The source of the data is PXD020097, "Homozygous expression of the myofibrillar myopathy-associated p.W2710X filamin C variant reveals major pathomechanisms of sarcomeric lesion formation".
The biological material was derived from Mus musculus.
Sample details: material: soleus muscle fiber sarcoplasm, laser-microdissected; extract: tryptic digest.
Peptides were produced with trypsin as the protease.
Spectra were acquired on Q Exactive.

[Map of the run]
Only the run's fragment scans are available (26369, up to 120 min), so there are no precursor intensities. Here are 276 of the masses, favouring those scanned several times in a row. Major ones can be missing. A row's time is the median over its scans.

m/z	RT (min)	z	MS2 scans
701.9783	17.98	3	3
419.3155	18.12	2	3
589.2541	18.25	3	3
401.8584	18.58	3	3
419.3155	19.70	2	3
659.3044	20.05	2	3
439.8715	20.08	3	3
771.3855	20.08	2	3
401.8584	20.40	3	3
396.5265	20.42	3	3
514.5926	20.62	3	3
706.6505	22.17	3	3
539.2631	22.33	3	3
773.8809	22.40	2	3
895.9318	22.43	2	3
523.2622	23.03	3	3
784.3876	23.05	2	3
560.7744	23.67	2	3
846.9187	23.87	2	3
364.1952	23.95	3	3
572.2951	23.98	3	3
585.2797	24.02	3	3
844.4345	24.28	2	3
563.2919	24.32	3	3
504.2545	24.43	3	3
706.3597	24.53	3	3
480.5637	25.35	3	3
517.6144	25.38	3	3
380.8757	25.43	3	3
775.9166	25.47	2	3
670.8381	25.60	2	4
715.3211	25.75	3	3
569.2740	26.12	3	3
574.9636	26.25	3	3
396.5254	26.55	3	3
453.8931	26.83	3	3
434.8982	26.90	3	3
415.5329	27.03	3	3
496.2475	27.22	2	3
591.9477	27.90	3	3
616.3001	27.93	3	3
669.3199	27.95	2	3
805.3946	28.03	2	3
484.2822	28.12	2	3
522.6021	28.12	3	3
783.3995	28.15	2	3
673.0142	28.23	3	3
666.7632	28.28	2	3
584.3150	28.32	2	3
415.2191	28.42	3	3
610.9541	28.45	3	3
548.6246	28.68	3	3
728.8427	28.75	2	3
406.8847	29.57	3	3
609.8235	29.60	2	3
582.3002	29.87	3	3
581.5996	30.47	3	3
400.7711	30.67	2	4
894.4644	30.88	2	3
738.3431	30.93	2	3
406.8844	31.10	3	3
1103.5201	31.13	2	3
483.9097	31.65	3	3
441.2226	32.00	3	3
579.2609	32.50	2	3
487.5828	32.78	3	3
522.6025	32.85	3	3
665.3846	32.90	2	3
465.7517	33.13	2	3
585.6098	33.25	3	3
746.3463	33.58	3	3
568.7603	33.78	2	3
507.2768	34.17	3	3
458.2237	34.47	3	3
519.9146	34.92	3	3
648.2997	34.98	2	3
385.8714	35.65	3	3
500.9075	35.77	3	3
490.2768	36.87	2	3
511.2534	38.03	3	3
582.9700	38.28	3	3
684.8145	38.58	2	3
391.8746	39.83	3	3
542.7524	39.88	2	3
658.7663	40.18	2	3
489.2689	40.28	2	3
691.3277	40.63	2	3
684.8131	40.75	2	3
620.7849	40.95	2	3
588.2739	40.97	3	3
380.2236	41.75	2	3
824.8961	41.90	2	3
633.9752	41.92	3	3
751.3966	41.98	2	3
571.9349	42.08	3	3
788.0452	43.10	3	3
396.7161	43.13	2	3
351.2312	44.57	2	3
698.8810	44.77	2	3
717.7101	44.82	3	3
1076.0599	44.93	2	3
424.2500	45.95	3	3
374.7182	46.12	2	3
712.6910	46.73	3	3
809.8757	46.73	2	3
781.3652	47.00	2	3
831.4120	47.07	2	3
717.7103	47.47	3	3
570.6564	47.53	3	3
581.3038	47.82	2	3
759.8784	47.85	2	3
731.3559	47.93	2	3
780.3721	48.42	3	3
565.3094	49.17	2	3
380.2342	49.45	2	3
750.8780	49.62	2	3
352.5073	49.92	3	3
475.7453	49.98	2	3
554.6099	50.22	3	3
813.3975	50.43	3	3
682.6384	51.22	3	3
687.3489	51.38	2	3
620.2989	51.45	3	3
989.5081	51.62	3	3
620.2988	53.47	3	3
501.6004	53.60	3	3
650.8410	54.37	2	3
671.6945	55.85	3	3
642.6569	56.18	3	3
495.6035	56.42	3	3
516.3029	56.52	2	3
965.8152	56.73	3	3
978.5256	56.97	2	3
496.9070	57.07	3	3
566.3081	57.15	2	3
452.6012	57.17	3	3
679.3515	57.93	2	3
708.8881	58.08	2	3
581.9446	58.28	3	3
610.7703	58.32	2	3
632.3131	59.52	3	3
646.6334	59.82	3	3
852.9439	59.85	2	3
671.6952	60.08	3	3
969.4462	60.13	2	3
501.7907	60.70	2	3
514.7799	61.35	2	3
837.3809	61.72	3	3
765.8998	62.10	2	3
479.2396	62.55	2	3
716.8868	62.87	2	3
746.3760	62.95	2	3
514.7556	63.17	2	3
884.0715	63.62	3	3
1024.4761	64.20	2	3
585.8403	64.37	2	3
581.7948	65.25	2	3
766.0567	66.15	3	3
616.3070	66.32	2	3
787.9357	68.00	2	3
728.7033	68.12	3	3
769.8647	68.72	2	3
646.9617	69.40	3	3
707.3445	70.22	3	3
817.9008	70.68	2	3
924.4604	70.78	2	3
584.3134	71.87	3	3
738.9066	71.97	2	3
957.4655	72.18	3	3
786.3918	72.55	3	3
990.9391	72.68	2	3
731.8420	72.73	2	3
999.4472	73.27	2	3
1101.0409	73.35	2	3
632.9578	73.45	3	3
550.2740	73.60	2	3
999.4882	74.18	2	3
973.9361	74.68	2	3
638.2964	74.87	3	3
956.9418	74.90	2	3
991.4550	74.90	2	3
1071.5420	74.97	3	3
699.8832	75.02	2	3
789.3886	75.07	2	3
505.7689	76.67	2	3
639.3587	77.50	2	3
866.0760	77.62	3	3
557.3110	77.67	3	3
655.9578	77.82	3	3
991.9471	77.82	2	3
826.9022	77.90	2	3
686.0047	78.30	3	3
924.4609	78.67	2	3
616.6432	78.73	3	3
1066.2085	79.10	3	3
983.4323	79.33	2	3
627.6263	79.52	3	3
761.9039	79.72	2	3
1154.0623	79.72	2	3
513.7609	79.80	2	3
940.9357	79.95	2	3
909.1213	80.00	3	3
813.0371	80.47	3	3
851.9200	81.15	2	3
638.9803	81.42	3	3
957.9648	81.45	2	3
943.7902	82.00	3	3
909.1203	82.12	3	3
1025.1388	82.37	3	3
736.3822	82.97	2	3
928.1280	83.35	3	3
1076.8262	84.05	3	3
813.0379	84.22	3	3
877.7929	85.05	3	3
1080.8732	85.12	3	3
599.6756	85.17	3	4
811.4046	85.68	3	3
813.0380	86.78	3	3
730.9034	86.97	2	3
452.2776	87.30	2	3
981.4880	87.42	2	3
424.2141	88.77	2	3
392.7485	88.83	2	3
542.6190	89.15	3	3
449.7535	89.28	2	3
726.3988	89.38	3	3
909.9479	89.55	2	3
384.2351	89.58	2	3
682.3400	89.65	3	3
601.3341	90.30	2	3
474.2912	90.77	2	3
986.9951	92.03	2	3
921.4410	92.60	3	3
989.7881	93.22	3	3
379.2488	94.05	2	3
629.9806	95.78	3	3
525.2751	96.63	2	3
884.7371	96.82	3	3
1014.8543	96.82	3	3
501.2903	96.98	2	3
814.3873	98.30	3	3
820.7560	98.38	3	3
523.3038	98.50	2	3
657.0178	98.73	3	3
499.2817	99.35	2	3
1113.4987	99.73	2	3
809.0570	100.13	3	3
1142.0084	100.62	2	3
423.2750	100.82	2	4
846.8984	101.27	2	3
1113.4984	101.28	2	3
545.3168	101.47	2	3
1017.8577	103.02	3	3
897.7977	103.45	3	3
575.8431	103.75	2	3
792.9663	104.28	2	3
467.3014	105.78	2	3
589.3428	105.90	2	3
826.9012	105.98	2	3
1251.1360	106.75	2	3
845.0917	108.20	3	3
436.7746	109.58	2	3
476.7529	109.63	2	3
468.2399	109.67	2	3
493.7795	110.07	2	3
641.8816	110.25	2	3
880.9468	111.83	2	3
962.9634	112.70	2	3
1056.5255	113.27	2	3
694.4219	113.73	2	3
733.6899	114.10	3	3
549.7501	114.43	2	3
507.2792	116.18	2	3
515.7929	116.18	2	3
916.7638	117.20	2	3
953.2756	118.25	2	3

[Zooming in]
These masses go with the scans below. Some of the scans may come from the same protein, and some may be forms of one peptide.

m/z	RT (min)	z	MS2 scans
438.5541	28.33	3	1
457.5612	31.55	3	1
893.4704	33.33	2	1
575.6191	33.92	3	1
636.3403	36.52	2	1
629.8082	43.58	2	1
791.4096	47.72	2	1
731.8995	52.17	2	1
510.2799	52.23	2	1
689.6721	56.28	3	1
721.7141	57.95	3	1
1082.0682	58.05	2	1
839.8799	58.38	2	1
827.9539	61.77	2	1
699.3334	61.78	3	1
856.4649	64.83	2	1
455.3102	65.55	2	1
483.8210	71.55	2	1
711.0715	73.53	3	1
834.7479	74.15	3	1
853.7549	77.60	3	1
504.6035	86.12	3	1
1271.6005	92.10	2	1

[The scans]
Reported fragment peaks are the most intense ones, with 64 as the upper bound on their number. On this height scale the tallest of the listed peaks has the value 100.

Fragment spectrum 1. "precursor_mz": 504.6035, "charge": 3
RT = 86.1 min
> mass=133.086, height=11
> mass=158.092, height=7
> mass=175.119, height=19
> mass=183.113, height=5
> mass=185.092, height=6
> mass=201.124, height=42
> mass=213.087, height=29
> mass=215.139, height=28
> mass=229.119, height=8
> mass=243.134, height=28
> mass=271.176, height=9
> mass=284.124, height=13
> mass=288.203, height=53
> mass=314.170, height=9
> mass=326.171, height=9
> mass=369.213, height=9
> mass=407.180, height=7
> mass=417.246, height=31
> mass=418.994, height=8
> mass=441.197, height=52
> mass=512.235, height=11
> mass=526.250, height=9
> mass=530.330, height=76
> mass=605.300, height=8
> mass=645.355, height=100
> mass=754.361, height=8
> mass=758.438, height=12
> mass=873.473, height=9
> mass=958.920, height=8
Peak labels: y1-NH3 (158.092), y1 (175.119), internal-PD-CO (185.092), internal-DI-CO (201.124), internal-PD (213.087), a2 (215.139), internal-DI (229.119), b2 (243.134), y2-NH3 (271.176), internal-APD (284.124), y2 (288.203), b3 (314.170), internal-PDI (326.171), y3 (417.246), internal-PDID (441.197), b5 (526.250), y4 (530.330), y5 (645.355), b7 (754.361), y6 (758.438), y7 (873.473)
Proposed sequence: LEAPDIDLDLELR, confident, 99%
From: Titin (Ttn, A2ASS6)

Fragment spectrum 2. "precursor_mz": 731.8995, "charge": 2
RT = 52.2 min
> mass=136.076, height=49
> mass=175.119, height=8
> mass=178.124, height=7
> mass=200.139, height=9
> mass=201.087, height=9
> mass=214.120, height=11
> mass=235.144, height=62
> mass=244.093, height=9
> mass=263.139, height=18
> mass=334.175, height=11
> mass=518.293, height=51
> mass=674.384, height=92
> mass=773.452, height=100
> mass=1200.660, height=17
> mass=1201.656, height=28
Peak labels: Imm-Y (136.076), internal-AE (201.087), internal-GK(+27.99) (214.120), a2 (235.144), internal-EN (244.093), b2 (263.139), b3 (334.175), y5 (518.293), y7 (674.384), y8 (773.452), y12 (1200.660)
Proposed sequence: VYAENIVGVGK(+27.99)ASK, doubtful, 35%; else something else, leaning, 65%
From: Titin (Ttn, A2ASS6), if the peptide is right

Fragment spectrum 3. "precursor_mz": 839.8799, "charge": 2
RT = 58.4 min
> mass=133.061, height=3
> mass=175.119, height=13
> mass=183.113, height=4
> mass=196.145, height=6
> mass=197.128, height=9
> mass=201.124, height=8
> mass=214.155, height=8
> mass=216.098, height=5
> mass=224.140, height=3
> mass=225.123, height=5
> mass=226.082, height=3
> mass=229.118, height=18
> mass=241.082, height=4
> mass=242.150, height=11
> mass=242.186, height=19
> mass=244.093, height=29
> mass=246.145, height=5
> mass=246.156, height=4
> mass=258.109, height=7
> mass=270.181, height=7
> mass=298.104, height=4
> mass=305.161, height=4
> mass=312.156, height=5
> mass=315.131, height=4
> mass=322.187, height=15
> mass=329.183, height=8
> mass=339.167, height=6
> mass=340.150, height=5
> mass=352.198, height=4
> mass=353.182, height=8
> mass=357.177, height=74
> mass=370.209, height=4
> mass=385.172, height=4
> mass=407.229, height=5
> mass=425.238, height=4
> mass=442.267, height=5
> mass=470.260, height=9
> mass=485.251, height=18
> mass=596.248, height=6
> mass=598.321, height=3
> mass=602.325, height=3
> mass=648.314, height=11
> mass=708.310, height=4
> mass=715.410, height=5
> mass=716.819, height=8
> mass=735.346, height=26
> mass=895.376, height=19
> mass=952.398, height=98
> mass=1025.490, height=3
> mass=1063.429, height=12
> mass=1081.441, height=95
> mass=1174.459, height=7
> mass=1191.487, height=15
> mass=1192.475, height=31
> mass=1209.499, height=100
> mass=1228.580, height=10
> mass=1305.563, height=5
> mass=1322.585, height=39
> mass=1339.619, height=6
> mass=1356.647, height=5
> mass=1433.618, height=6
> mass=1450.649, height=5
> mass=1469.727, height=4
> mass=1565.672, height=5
Peak labels: y1 (175.119), a2 (201.124), internal-QL-CO (214.155), internal-DQ-CO (216.098), b2 (229.118), internal-QL (242.150), internal-DQ (244.093), internal-QE (258.109), y2-NH3 (305.161), internal-QEG (315.131), y2 (322.187), a3 (329.183), b3-H2O (339.167), b3-NH3 (340.150), b3 (357.177), internal-QLQ (370.209), a4 (442.267), b4 (470.260), y3 (485.251), y9-H2O^2+ (596.248), b5 (598.321), y4 (648.314), y11-H2O^2+ (716.819), y5 (735.346), y6 (895.376), y7 (952.398), y8-H2O (1063.429), y8 (1081.441), y9-H2O (1191.487), y9-NH3 (1192.475), y9 (1209.499), y10-NH3 (1305.563), y10 (1322.585), y11-NH3 (1433.618), y11 (1450.649), y12 (1565.672)
Proposed sequence: IDQLQEGC(+57.02)SYYFR, confident, 99%
From: Titin (Ttn, A2ASS6)

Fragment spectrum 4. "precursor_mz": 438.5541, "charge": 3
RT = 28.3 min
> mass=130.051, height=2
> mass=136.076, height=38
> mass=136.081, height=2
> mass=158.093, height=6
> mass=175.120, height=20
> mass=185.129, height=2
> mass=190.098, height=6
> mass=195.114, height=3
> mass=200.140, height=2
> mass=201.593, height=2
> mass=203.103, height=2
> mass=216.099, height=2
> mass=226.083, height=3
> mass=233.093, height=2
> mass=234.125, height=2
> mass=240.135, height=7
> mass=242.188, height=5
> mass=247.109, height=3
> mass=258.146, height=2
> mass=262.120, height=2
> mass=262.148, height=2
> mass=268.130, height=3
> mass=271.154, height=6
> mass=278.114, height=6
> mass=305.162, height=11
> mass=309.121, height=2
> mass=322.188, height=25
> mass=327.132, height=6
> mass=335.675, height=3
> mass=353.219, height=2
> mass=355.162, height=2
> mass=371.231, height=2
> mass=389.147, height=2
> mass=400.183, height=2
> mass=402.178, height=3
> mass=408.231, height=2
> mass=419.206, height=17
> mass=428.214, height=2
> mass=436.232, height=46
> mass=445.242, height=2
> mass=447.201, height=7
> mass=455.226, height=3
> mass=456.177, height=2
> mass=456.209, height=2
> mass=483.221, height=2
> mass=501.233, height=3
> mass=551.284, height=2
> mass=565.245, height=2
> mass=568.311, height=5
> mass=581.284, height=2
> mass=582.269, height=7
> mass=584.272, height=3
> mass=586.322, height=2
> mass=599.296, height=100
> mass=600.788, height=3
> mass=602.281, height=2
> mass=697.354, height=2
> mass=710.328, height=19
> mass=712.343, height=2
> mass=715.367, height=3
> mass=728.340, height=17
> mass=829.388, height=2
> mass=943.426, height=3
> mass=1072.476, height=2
Peak labels: Imm-Y (136.076), y1-NH3 (158.093), y1 (175.120), internal-NT (216.099), internal-NF-CO (234.125), internal-KE-H2O (240.135), b2 (242.188), internal-KE (258.146), internal-NF (262.120), internal-YN (278.114), y2-NH3 (305.162), y2 (322.188), b3-H2O (353.219), b3 (371.231), y3-NH3 (419.206), y3 (436.232), b5-H2O (568.311), y4-H2O (581.284), y4-NH3 (582.269), b5 (586.322), y4 (599.296), y9^2+ (600.788), b6-H2O (697.354), y5-H2O (710.328), b6 (715.367), y5 (728.340), y6 (829.388), y7 (943.426), y8 (1072.476)
Proposed sequence: LKENTEYNFR, confident, 99%
From: Titin (Ttn, A2ASS6)

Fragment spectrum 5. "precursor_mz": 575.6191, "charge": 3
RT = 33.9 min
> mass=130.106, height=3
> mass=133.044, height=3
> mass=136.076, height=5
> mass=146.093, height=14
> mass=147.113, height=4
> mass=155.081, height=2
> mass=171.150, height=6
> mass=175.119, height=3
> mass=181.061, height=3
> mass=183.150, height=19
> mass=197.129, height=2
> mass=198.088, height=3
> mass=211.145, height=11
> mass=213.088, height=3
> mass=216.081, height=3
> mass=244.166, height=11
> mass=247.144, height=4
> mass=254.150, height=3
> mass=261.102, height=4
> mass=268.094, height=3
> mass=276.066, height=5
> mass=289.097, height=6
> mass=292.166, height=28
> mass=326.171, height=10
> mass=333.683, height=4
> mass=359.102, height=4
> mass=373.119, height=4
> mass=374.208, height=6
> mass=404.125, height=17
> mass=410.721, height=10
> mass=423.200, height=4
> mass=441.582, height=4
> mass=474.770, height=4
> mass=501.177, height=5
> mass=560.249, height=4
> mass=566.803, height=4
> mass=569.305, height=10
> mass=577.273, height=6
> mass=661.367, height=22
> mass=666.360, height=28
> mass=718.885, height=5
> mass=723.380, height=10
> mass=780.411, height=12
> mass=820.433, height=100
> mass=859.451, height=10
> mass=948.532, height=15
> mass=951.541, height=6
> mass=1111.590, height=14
Peak labels: Imm-C(cam) (133.044), Imm-Y (136.076), y1 (147.113), internal-PG (155.081), internal-PI-CO (183.150), internal-PI (211.145), internal-DP (213.088), y2 (244.166), a2 (261.102), internal-C(+57.02)D (276.066), b2 (289.097), internal-YK (292.166), internal-DPI (326.171), y6^2+ (333.683), internal-C(+57.02)DP (373.119), internal-PIY (374.208), b3 (404.125), y8^2+ (410.721), internal-PPNN (423.200), y9^2+ (474.770), b4 (501.177), y5 (569.305), internal-PGPPNN (577.273), y12^2+ (661.367), y6 (666.360), y13^2+ (718.885), y7 (723.380), y8 (820.433), y9 (948.532), y10 (1111.590)
Proposed sequence: (+57.02)-AC(+57.02)DPIYKPGPPNNPK, fairly confident, 90%
From: Titin (Ttn, A2ASS6)

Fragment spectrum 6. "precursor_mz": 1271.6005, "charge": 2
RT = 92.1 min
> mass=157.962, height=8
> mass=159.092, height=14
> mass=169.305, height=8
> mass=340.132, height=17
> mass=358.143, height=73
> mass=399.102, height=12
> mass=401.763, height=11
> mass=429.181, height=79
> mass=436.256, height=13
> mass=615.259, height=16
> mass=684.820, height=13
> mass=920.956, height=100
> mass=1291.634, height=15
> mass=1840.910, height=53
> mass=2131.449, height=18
Peak labels: Imm-W (159.092), b3-H2O (340.132), b3 (358.143), b4 (429.181), internal-PPLQ (436.256), b5 (615.259), y17^2+ (920.956), y17 (1840.910)
Proposed sequence: C(+39.99)TLAWSPPLQDGGSDISHYVVEK, tentative, 40%; else something else, tentative, 60%
From: Titin (Ttn, A2ASS6), if the peptide is right

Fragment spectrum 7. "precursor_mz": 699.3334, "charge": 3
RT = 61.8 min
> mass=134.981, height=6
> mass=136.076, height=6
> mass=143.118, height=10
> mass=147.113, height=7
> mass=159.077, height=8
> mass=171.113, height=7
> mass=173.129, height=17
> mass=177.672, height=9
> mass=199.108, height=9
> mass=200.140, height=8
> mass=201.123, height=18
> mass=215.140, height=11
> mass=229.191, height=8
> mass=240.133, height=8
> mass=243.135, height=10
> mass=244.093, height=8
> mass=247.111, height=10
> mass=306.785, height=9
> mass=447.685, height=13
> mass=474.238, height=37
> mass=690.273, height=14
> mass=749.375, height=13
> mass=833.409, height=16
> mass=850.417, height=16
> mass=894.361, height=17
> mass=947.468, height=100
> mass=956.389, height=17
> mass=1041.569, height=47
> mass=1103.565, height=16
Peak labels: internal-AV-CO (143.118), y1 (147.113), internal-AV (171.113), internal-PT (199.108), internal-EN (244.093), b2 (247.111), y9^2+ (474.238), b6 (690.273), y7 (749.375), y8 (850.417), b8 (894.361), y9 (947.468), y11 (1103.565)
Proposed sequence: VM(+15.99)AENEFGVGVPTETSDAVK, fairly confident, 90%
From: Titin (Ttn, A2ASS6)

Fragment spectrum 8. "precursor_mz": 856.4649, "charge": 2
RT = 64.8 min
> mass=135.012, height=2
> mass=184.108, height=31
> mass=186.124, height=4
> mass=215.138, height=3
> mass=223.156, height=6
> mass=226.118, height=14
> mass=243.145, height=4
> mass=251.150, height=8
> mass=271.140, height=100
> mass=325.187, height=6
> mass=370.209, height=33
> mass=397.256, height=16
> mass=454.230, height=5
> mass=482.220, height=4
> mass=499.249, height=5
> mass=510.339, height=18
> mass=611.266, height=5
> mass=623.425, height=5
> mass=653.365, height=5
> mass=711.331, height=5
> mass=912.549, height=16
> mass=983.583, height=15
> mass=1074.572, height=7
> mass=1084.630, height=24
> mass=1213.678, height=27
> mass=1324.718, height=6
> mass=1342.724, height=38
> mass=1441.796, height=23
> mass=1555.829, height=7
Peak labels: internal-TI (215.138), internal-LH-CO (223.156), a2 (243.145), internal-LH (251.150), b2 (271.140), b3 (370.209), y3 (397.256), b4-NH3 (482.220), b4 (499.249), y4 (510.339), b5-NH3 (611.266), y5 (623.425), b6-H2O (711.331), y8 (912.549), y9 (983.583), y10 (1084.630), y11 (1213.678), y12-H2O (1324.718), y12 (1342.724), y13 (1441.796), y14 (1555.829)
Proposed sequence: (+57.02)-VNVEETATSTILHIK, fairly confident, 85%; else something else, doubtful, 15%
From: Titin (Ttn, A2ASS6)

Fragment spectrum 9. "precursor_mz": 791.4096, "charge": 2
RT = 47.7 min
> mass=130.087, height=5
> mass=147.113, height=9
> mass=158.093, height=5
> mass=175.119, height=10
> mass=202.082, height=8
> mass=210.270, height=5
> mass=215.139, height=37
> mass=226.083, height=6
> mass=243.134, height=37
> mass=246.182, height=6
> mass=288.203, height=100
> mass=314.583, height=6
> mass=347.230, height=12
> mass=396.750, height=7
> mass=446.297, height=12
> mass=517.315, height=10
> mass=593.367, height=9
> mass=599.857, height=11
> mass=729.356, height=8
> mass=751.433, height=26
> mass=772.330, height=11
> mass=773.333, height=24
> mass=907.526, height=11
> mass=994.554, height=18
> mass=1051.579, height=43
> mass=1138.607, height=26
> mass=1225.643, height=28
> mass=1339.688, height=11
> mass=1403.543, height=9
Peak labels: y1-NH3 (130.087), y1 (147.113), internal-NS (202.082), a2 (215.139), b2 (243.134), y2 (246.182), y3 (347.230), y4 (446.297), y5 (593.367), y7 (751.433), y8 (907.526), y9 (994.554), y10 (1051.579), y11 (1138.607), y12 (1225.643), y13 (1339.688)
Proposed sequence: LENSSGSK(+27.99)SAFVTVK, fairly confident, 90%
From: Titin (Ttn, A2ASS6)

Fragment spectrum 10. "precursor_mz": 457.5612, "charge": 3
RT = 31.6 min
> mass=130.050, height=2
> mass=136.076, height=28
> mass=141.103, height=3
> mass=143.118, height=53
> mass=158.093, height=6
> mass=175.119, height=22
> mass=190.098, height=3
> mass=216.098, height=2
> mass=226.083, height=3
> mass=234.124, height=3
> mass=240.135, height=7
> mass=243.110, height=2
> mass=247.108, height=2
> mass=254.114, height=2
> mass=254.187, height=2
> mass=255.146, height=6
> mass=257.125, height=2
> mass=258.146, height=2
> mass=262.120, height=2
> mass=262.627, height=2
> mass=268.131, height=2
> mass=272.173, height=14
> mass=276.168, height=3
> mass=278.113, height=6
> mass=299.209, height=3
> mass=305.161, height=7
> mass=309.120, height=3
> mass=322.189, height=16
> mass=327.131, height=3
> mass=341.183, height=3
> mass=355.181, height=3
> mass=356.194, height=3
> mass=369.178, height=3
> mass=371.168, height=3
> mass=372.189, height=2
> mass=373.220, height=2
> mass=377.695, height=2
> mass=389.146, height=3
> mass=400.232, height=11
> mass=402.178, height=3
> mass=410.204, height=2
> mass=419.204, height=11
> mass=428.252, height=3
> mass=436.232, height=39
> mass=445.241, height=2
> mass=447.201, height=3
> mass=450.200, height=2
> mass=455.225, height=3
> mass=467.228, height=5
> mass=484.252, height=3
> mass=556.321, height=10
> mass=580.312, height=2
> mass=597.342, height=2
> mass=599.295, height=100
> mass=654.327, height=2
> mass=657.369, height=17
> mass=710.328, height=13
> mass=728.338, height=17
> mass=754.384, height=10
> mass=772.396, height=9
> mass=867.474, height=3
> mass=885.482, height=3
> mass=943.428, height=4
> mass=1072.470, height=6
Against scan 4, this peptide measures about 57.02 Da heavier. Recurring here: scan 4's y1, y2, y3, y4, y5, y7 and y8. Moved by the same mass: scan 4's b2 to 299.209, b3 to 428.252.
Peak labels: Imm-Y (136.076), b2-H2O^2+ (141.103), a1 (143.118), y1-NH3 (158.093), y1 (175.119), internal-NT (216.098), internal-NF-CO (234.124), internal-KE-H2O (240.135), internal-KE (258.146), internal-NF (262.120), internal-YN (278.113), b2 (299.209), y2-NH3 (305.161), y2 (322.189), internal-KEN (372.189), b6-H2O^2+ (377.695), y3-NH3 (419.204), b3 (428.252), y3 (436.232), y4 (599.295), y5-H2O (710.328), y5 (728.338), y7 (943.428), y8 (1072.470)
Proposed sequence: (+57.02)-LKENTEYNFR, leaning, 70%; else something else, doubtful, 30%
From: Titin (Ttn, A2ASS6), if the peptide is right

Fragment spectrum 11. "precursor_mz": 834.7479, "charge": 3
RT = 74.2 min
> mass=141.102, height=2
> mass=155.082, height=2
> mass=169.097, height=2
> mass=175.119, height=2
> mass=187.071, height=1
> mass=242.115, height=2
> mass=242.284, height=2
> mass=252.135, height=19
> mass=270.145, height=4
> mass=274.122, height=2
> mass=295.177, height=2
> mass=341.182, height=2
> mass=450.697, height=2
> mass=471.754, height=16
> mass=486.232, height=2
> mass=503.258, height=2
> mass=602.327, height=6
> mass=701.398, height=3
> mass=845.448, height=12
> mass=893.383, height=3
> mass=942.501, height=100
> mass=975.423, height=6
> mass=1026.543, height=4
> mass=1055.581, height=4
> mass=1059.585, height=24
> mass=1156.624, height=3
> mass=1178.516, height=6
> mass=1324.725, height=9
Peak labels: internal-PA-CO (141.102), internal-PG (155.082), internal-PA (169.097), y1 (175.119), internal-EG (187.071), internal-PGS (242.115), y4^2+ (252.135), internal-PAT (270.145), b2 (274.122), internal-PGSV (341.182), y9^2+ (471.754), y4-NH3 (486.232), y4 (503.258), y5 (602.327), y6 (701.398), y8 (845.448), b8 (893.383), y9 (942.501), b9-NH3 (975.423), y10 (1055.581), y11 (1156.624), b11 (1178.516), y13 (1324.725)
Proposed sequence: IC(+57.02)AFNTEGVGEPATIPGSVVAQER, fairly confident, 90%
From: Titin (Ttn, A2ASS6)

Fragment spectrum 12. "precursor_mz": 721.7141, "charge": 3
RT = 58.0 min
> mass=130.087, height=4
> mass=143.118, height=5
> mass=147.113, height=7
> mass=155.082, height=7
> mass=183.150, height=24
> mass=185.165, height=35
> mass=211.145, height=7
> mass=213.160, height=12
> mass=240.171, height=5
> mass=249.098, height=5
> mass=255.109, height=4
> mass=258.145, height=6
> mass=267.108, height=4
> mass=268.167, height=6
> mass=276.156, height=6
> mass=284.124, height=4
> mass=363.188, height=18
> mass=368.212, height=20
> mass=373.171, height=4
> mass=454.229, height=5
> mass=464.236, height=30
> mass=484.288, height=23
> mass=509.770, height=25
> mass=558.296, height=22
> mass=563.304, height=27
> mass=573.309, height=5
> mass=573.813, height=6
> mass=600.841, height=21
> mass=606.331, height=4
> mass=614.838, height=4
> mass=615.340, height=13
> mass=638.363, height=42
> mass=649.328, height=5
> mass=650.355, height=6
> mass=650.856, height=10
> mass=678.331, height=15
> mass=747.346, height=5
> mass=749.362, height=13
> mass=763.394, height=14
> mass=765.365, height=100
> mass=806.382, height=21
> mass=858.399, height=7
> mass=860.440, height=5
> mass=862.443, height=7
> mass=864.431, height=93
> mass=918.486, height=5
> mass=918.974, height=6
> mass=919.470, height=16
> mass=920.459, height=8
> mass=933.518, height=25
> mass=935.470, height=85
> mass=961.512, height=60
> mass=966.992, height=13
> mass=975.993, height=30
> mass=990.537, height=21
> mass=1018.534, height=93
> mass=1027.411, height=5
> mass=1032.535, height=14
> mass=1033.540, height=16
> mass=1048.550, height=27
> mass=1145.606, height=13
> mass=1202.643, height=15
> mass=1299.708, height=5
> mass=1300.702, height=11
Peak labels: y1-NH3 (130.087), y1 (147.113), internal-PG (155.082), internal-PL-CO (183.150), a2 (185.165), internal-PL (211.145), b2 (213.160), y2-H2O (258.145), internal-GPL (268.167), y2 (276.156), internal-PEG (284.124), y3 (363.188), b7^2+ (368.212), internal-AVSD (373.171), y4 (464.236), b4 (484.288), b10^2+ (509.770), b11^2+ (558.296), y5 (563.304), y11^2+ (573.309), y11^2+ iso1 (573.813), b12-NH3^2+ (606.331), b12^2+ (614.838), b6 (638.363), b13^2+ (650.355), y6 (678.331), y7-H2O (747.346), y15^2+ (763.394), y7 (765.365), y8 (864.431), y18^2+ (918.486), a9 (933.518), y9 (935.470), b9 (961.512), y19-H2O^2+ (966.992), y19^2+ (975.993), a10 (990.537), b10 (1018.534), y20^2+ (1032.535), y10 (1048.550), y11 (1145.606), b13 (1299.708)
Proposed sequence: VLDRPGPPEGPLAVSDVTSEK, confident, 99%
From: Titin (Ttn, A2ASS6)

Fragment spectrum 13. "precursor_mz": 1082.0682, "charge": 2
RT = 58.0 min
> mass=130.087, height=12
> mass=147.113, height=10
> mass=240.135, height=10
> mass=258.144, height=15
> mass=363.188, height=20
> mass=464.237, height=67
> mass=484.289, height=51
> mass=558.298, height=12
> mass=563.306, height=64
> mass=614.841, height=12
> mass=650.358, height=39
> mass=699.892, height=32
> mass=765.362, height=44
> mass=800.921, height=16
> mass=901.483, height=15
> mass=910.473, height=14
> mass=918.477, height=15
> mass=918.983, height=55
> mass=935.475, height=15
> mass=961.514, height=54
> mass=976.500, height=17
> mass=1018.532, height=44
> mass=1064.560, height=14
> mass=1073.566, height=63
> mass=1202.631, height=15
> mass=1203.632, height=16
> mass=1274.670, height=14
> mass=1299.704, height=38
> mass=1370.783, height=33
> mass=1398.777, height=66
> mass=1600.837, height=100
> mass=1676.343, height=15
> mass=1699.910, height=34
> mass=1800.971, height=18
Same neutral mass as scan 12, at another charge and at about the same time. The peaks in common include scan 12's b13^2+, y1, y3, y4, y5, y7, y9 and y18^2+.
Peak labels: y1-NH3 (130.087), y1 (147.113), y2-H2O (258.144), y3 (363.188), y4 (464.237), b4 (484.289), b11^2+ (558.298), y5 (563.306), b12^2+ (614.841), b13^2+ (650.358), b14^2+ (699.892), y7 (765.362), b16^2+ (800.921), y18^2+ (918.477), y9 (935.475), b9 (961.514), b10 (1018.532), p-NH3^2+ (1073.566), y12 (1202.631), y12 iso1 (1203.632), b13 (1299.704), a14 (1370.783), b14 (1398.777), b16 (1600.837), b17 (1699.910), b18 (1800.971)
Proposed sequence: VLDRPGPPEGPLAVSDVTSEK, confident, 99%
From: Titin (Ttn, A2ASS6)

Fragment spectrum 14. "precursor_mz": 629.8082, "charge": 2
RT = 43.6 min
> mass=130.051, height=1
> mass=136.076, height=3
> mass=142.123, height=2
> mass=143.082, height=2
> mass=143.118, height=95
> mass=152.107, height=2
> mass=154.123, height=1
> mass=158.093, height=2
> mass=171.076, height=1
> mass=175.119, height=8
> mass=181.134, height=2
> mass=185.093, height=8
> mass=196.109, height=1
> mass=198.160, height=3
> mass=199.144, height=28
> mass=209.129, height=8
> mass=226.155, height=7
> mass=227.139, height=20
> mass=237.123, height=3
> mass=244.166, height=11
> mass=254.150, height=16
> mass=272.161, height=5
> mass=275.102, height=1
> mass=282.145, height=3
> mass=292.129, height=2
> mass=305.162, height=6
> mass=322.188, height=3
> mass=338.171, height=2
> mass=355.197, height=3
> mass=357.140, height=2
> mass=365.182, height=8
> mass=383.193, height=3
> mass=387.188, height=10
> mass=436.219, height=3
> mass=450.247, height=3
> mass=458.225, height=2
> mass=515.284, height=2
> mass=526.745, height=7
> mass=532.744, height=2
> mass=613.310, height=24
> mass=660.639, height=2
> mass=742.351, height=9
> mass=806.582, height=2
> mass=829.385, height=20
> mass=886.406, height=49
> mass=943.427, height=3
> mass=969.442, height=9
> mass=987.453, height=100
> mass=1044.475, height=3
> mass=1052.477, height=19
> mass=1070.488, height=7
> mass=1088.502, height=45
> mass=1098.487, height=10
Peak labels: no assignments
Proposed sequence: unidentified

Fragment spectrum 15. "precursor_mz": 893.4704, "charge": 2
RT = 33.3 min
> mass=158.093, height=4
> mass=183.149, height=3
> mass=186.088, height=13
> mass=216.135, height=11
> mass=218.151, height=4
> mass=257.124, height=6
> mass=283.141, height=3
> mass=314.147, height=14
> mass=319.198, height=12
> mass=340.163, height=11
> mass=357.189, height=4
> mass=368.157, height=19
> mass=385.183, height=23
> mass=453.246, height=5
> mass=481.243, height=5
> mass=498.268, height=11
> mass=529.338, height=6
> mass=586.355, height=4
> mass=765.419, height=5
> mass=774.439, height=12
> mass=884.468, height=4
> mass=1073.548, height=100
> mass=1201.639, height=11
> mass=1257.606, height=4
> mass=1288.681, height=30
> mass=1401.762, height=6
Peak labels: a2 (158.093), b2 (186.088), internal-SK (216.135), y2 (218.151), b3 (257.124), b4 (314.147), y3 (319.198), a5 (357.189), b5-NH3 (368.157), b5 (385.183), b6-NH3 (481.243), b6 (498.268), y5 (529.338), y6 (586.355), y16^2+ (765.419), y8 (774.439), p-H2O^2+ (884.468), y11 (1073.548), y12 (1201.639), b14 (1257.606), y13 (1288.681), y14 (1401.762)
Proposed sequence: NAAGAISKPSDSTGPITAK, confident, 99%
From: Titin (Ttn, A2ASS6)

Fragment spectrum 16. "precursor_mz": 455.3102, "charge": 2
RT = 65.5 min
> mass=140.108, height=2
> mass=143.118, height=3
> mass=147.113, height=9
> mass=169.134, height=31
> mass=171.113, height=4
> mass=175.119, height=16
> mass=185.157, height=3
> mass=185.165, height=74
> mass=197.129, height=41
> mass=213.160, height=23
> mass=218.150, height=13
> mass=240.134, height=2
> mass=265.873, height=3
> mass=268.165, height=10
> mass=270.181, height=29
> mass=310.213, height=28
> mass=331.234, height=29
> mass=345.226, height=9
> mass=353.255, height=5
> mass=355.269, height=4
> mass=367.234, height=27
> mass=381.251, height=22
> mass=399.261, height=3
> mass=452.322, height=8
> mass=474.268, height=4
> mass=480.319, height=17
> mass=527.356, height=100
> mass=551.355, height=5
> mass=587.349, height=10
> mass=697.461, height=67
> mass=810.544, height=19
Peak labels: internal-LG-CO (143.118), y1 (147.113), internal-PV-CO (169.134), internal-LG (171.113), a2 (185.165), internal-PV (197.129), b2 (213.160), y2 (218.150), internal-GIP (268.165), b3 (270.181), internal-IPV (310.213), y3 (331.234), internal-GIPV (367.234), internal-LGIP (381.251), a5 (452.322), b5 (480.319), y5 (527.356), y7 (697.461), y8 (810.544)
Proposed sequence: VLGIPVIAK, confident, 99%
From: Titin (Ttn, A2ASS6)

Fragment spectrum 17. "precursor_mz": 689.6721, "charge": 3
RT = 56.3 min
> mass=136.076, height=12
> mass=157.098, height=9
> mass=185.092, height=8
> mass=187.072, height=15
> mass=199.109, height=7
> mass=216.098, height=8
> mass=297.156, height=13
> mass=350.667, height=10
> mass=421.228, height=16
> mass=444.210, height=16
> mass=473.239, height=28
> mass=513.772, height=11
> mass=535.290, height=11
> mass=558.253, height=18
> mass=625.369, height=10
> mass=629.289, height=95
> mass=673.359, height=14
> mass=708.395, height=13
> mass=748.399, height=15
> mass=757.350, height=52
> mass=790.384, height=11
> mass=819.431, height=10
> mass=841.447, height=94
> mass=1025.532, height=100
Peak labels: Imm-Y (136.076), b1 (157.098), internal-PS (185.092), internal-GE (187.072), b3-H2O (297.156), y7^2+ (421.228), b4 (444.210), y3 (473.239), b5 (558.253), b6 (629.289), y5 (673.359), b8 (757.350), y7 (841.447), y9 (1025.532)
Proposed sequence: (+57.02)-VSAENAAGVGEPSPATVYYK, tentative, 40%; else something else, tentative, 60%
From: Titin (Ttn, A2ASS6), if the peptide is right

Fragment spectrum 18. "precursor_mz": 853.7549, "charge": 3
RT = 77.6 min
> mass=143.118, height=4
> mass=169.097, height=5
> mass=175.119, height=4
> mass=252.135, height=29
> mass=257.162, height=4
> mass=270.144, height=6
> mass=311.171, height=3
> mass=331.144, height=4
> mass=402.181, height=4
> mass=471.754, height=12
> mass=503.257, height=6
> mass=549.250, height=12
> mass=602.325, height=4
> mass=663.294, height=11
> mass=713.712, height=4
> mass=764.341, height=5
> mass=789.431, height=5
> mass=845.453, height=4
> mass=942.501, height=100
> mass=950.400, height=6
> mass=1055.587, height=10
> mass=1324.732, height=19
Relative to scan 11, the neutral mass is about 57.02 Da heavier. Recurring here: that scan's y4, y4^2+, y5, y8, y9, y9^2+, y10 and y13. Moved by the same mass: that scan's b2 to 331.144, b8 to 950.400.
Peak labels: a1 (143.118), internal-PA (169.097), y1 (175.119), y4^2+ (252.135), internal-PAT (270.144), b2 (331.144), b3 (402.181), y9^2+ (471.754), y4 (503.257), b4 (549.250), y5 (602.325), b5 (663.294), b6 (764.341), y8 (845.453), y9 (942.501), b8 (950.400), y10 (1055.587), y13 (1324.732)
Proposed sequence: (+57.02)-IC(+57.02)AFNTEGVGEPATIPGSVVAQER, fairly confident, 90%
From: Titin (Ttn, A2ASS6)

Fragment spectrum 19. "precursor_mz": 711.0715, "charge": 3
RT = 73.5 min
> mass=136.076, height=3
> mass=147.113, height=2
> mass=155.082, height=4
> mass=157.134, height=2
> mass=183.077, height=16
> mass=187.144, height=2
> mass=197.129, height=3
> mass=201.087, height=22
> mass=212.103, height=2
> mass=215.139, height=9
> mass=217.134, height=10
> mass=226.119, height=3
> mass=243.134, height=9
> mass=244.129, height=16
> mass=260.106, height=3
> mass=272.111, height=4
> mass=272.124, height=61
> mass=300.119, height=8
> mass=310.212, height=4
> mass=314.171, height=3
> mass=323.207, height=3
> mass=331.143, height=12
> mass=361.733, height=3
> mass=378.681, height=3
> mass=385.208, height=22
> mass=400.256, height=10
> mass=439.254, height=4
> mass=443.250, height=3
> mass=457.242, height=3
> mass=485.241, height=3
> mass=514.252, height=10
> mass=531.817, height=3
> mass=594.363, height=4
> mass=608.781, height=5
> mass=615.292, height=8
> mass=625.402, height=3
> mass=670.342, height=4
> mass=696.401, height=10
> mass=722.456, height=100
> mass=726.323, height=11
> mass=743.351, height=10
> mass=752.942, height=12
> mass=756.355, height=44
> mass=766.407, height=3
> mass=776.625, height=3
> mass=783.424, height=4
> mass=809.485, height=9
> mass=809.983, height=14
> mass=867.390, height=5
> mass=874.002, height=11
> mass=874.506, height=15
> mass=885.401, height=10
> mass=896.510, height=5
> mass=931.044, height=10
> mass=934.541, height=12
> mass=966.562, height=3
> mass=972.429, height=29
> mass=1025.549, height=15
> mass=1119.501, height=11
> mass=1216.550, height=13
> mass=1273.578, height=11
Peak labels: y1 (147.113), internal-GP (155.082), b2-H2O (183.077), internal-IT-CO (187.144), internal-PV (197.129), b2 (201.087), internal-IT (215.139), internal-IE (243.134), a3 (244.129), b3 (272.124), internal-AIE (314.171), internal-PPK (323.207), y7^2+ (361.733), b4 (385.208), y4 (400.256), internal-ITLD (443.250), b5 (514.252), y10^2+ (531.817), y6 (625.402), y13^2+ (696.401), y7 (722.456), y14^2+ (752.942), y15^2+ (809.485), y15^2+ iso1 (809.983), y16^2+ (874.002), y16^2+ iso1 (874.506), y9 (934.541)
Proposed sequence: (+27.99)-TAAIEIITLDKPDPPKGPVK, fairly confident, 85%; else something else, doubtful, 15%
From: Titin (Ttn, A2ASS6)

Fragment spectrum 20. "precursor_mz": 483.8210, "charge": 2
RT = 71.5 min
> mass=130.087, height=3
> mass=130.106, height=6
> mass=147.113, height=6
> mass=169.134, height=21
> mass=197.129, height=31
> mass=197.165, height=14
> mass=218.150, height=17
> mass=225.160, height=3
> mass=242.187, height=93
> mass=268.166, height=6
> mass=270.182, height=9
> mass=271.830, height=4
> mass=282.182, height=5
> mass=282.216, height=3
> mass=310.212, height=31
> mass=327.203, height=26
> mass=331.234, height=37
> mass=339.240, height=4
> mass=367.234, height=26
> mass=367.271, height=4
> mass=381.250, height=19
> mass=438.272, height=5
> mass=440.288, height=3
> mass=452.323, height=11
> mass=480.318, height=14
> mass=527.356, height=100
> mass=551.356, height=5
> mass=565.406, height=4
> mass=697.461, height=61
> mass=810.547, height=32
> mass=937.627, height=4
Compared with scan 16, the neutral mass is about 57.02 Da heavier. The peaks in common include that scan's y1, y2, y3, y5, y7 and y8. Shifted by that mass: that scan's b2 to 270.182, b3 to 327.203.
Peak labels: y1-NH3 (130.087), y1 (147.113), internal-PV-CO (169.134), internal-PV (197.129), y2 (218.150), a2 (242.187), internal-GIP (268.166), b2 (270.182), internal-IPV (310.212), b3 (327.203), y3 (331.234), internal-GIPV (367.234), internal-LGIP (381.250), b4 (440.288), y5 (527.356), y7 (697.461), y8 (810.547)
Proposed sequence: (+57.02)-VLGIPVIAK, fairly confident, 90%
From: Titin (Ttn, A2ASS6)

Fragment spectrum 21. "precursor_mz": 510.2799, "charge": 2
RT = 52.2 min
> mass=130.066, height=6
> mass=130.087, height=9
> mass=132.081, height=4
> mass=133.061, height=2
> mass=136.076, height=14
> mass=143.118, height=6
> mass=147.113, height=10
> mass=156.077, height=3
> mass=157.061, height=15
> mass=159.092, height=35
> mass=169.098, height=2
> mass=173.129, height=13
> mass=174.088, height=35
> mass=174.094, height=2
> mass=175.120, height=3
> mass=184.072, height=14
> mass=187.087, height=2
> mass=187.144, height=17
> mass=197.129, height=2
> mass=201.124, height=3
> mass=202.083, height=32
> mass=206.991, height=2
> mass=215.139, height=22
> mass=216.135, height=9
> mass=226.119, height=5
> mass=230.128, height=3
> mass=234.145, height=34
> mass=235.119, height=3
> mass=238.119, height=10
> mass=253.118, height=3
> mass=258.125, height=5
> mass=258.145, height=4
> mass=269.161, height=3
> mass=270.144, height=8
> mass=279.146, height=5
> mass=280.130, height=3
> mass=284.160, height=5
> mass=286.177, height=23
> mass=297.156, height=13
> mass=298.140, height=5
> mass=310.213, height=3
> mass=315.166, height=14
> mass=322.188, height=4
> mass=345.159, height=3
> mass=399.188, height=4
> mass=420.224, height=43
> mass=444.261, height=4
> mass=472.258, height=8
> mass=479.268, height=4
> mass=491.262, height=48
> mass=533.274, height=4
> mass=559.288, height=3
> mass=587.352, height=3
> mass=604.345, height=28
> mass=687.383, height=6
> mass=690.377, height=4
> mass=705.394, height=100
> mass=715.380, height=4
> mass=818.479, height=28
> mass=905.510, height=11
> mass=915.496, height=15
Peak labels: y1-NH3 (130.087), y1 (147.113), Imm-W (159.092), internal-SI-CO (173.129), a2 (174.088), b2-H2O (184.072), internal-IT-CO (187.144), internal-IT-H2O (197.129), internal-SI (201.124), b2 (202.083), internal-IT (215.139), y2-H2O (216.135), internal-AW-CO (230.128), y2 (234.145), internal-AW (258.125), internal-TLA (286.177), b3-H2O (297.156), b3-NH3 (298.140), b3 (315.166), internal-AWS (345.159), b4-NH3 (399.188), y3 (420.224), internal-TLAW (472.258), y4 (491.262), y5 (604.345), y6-H2O (687.383), y6 (705.394), y7 (818.479), y8 (905.510)
Proposed sequence: NSITLAWSK, confident, 99%
From: Titin (Ttn, A2ASS6)

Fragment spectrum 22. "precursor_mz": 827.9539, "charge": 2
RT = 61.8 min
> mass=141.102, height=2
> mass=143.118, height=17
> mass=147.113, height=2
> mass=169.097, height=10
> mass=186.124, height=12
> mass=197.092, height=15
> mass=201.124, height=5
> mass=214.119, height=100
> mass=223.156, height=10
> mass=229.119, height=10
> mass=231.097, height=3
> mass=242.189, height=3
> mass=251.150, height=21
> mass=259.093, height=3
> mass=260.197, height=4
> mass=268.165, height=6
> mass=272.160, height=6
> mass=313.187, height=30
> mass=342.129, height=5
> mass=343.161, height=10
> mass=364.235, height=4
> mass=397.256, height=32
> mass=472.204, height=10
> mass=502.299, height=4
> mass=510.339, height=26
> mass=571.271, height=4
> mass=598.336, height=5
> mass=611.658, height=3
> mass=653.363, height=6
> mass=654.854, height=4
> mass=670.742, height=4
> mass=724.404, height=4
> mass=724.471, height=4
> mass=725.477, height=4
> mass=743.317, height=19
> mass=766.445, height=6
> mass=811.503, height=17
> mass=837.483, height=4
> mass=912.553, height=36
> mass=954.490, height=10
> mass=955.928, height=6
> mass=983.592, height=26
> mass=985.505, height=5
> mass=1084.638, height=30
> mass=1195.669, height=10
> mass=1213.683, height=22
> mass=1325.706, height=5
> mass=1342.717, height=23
Relative to scan 8, this peptide measures about 57.02 Da lighter. Shared peaks include scan 8's y3, y4, y8, y9, y10, y11 and y12. Shifted by that mass: that scan's b2 to 214.119, b3 to 313.187.
Peak labels: y1 (147.113), a2 (186.124), b2-NH3 (197.092), internal-VE-CO (201.124), b2 (214.119), internal-LH-CO (223.156), internal-VE (229.119), internal-ET (231.097), y2-H2O (242.189), internal-LH (251.150), internal-EE (259.093), y2 (260.197), b3 (313.187), internal-NVE (343.161), internal-ILH (364.235), y3 (397.256), internal-NVEE (472.204), y4 (510.339), b5 (571.271), y11-H2O^2+ (598.336), y6 (724.471), y7 (811.503), y8 (912.553), y9 (983.592), y10 (1084.638), y11-H2O (1195.669), y11 (1213.683), y12-NH3 (1325.706), y12 (1342.717)
Proposed sequence: VNVEETATSTILHIK, confident, 99%
From: Titin (Ttn, A2ASS6)

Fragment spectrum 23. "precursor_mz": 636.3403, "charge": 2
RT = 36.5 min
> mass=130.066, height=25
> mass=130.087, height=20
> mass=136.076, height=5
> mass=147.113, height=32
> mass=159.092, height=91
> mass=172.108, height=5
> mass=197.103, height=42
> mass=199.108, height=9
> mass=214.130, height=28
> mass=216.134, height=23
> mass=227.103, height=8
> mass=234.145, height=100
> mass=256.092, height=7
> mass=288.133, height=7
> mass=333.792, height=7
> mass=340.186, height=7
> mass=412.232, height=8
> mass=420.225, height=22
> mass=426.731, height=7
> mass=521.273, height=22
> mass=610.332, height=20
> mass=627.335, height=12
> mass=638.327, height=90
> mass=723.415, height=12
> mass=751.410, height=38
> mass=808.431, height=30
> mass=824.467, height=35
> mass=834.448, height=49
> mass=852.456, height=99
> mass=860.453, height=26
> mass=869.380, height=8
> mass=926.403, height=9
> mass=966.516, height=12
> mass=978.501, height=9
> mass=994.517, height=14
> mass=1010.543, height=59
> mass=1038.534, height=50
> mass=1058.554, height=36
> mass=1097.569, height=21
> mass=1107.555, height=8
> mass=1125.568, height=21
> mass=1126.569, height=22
Peak labels: y1-NH3 (130.087), y1 (147.113), Imm-W (159.092), b2-NH3 (197.103), internal-PT (199.108), b2 (214.130), y2-H2O (216.134), internal-PE (227.103), y2 (234.145), internal-TW (288.133), internal-PEI (340.186), b4 (412.232), y3 (420.225), b8^2+ (426.731), y4 (521.273), a6 (610.332), p-H2O^2+ (627.335), b6 (638.327), a7 (723.415), b7 (751.410), a8 (824.467), b8-H2O (834.448), b8 (852.456), y7 (860.453), a9 (1010.543), b9 (1038.534), y9 (1058.554), a10 (1097.569), b10-H2O (1107.555), b10 (1125.568), b10 iso1 (1126.569)
Proposed sequence: GRPTPEITWSK, confident, 99%
From: Titin (Ttn, A2ASS6)

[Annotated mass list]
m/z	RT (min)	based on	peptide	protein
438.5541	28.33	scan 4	LKENTEYNFR	Ttn
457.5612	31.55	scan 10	(+57.02)-LKENTEYNFR (uncertain)	Ttn, if the peptide is right
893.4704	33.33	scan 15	NAAGAISKPSDSTGPITAK	Ttn
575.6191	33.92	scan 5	(+57.02)-AC(+57.02)DPIYKPGPPNNPK	Ttn
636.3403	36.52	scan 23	GRPTPEITWSK	Ttn
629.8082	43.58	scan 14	unknown	-
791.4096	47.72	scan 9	LENSSGSK(+27.99)SAFVTVK	Ttn
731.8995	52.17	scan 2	VYAENIVGVGK(+27.99)ASK (only a guess)	Ttn, if the peptide is right
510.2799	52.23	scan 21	NSITLAWSK	Ttn
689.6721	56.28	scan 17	(+57.02)-VSAENAAGVGEPSPATVYYK (only a guess)	Ttn, if the peptide is right
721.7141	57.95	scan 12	VLDRPGPPEGPLAVSDVTSEK	Ttn
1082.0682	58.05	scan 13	VLDRPGPPEGPLAVSDVTSEK	Ttn
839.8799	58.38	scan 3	IDQLQEGC(+57.02)SYYFR	Ttn
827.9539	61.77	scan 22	VNVEETATSTILHIK	Ttn
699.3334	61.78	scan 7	VM(+15.99)AENEFGVGVPTETSDAVK	Ttn
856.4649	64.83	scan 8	(+57.02)-VNVEETATSTILHIK	Ttn
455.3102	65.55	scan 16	VLGIPVIAK	Ttn
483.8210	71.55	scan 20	(+57.02)-VLGIPVIAK	Ttn
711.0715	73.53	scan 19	(+27.99)-TAAIEIITLDKPDPPKGPVK	Ttn
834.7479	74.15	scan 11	IC(+57.02)AFNTEGVGEPATIPGSVVAQER	Ttn
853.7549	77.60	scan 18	(+57.02)-IC(+57.02)AFNTEGVGEPATIPGSVVAQER	Ttn
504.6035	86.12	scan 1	LEAPDIDLDLELR	Ttn
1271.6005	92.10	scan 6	C(+39.99)TLAWSPPLQDGGSDISHYVVEK (only a guess)	Ttn, if the peptide is right

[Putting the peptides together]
- Scans 1, 3, 4, 5, 7, 8, 9, 11, 12, 13, 15, 16, 18, 19, 20, 21, 22 and 23: 14 peptides of Titin (Ttn, A2ASS6). These scans cover residues 23340-23360, 24620-24634, 24726-24738, 24883-24895, 25101-25120, 25388-25406, 25723-25731, 25839-25849, 25886-25900, 25978-25997, 26087-26095, 26147-26161 and 26857-26890 of its 35213 residues. Scans 2, 6, 10 and 17 may belong here too.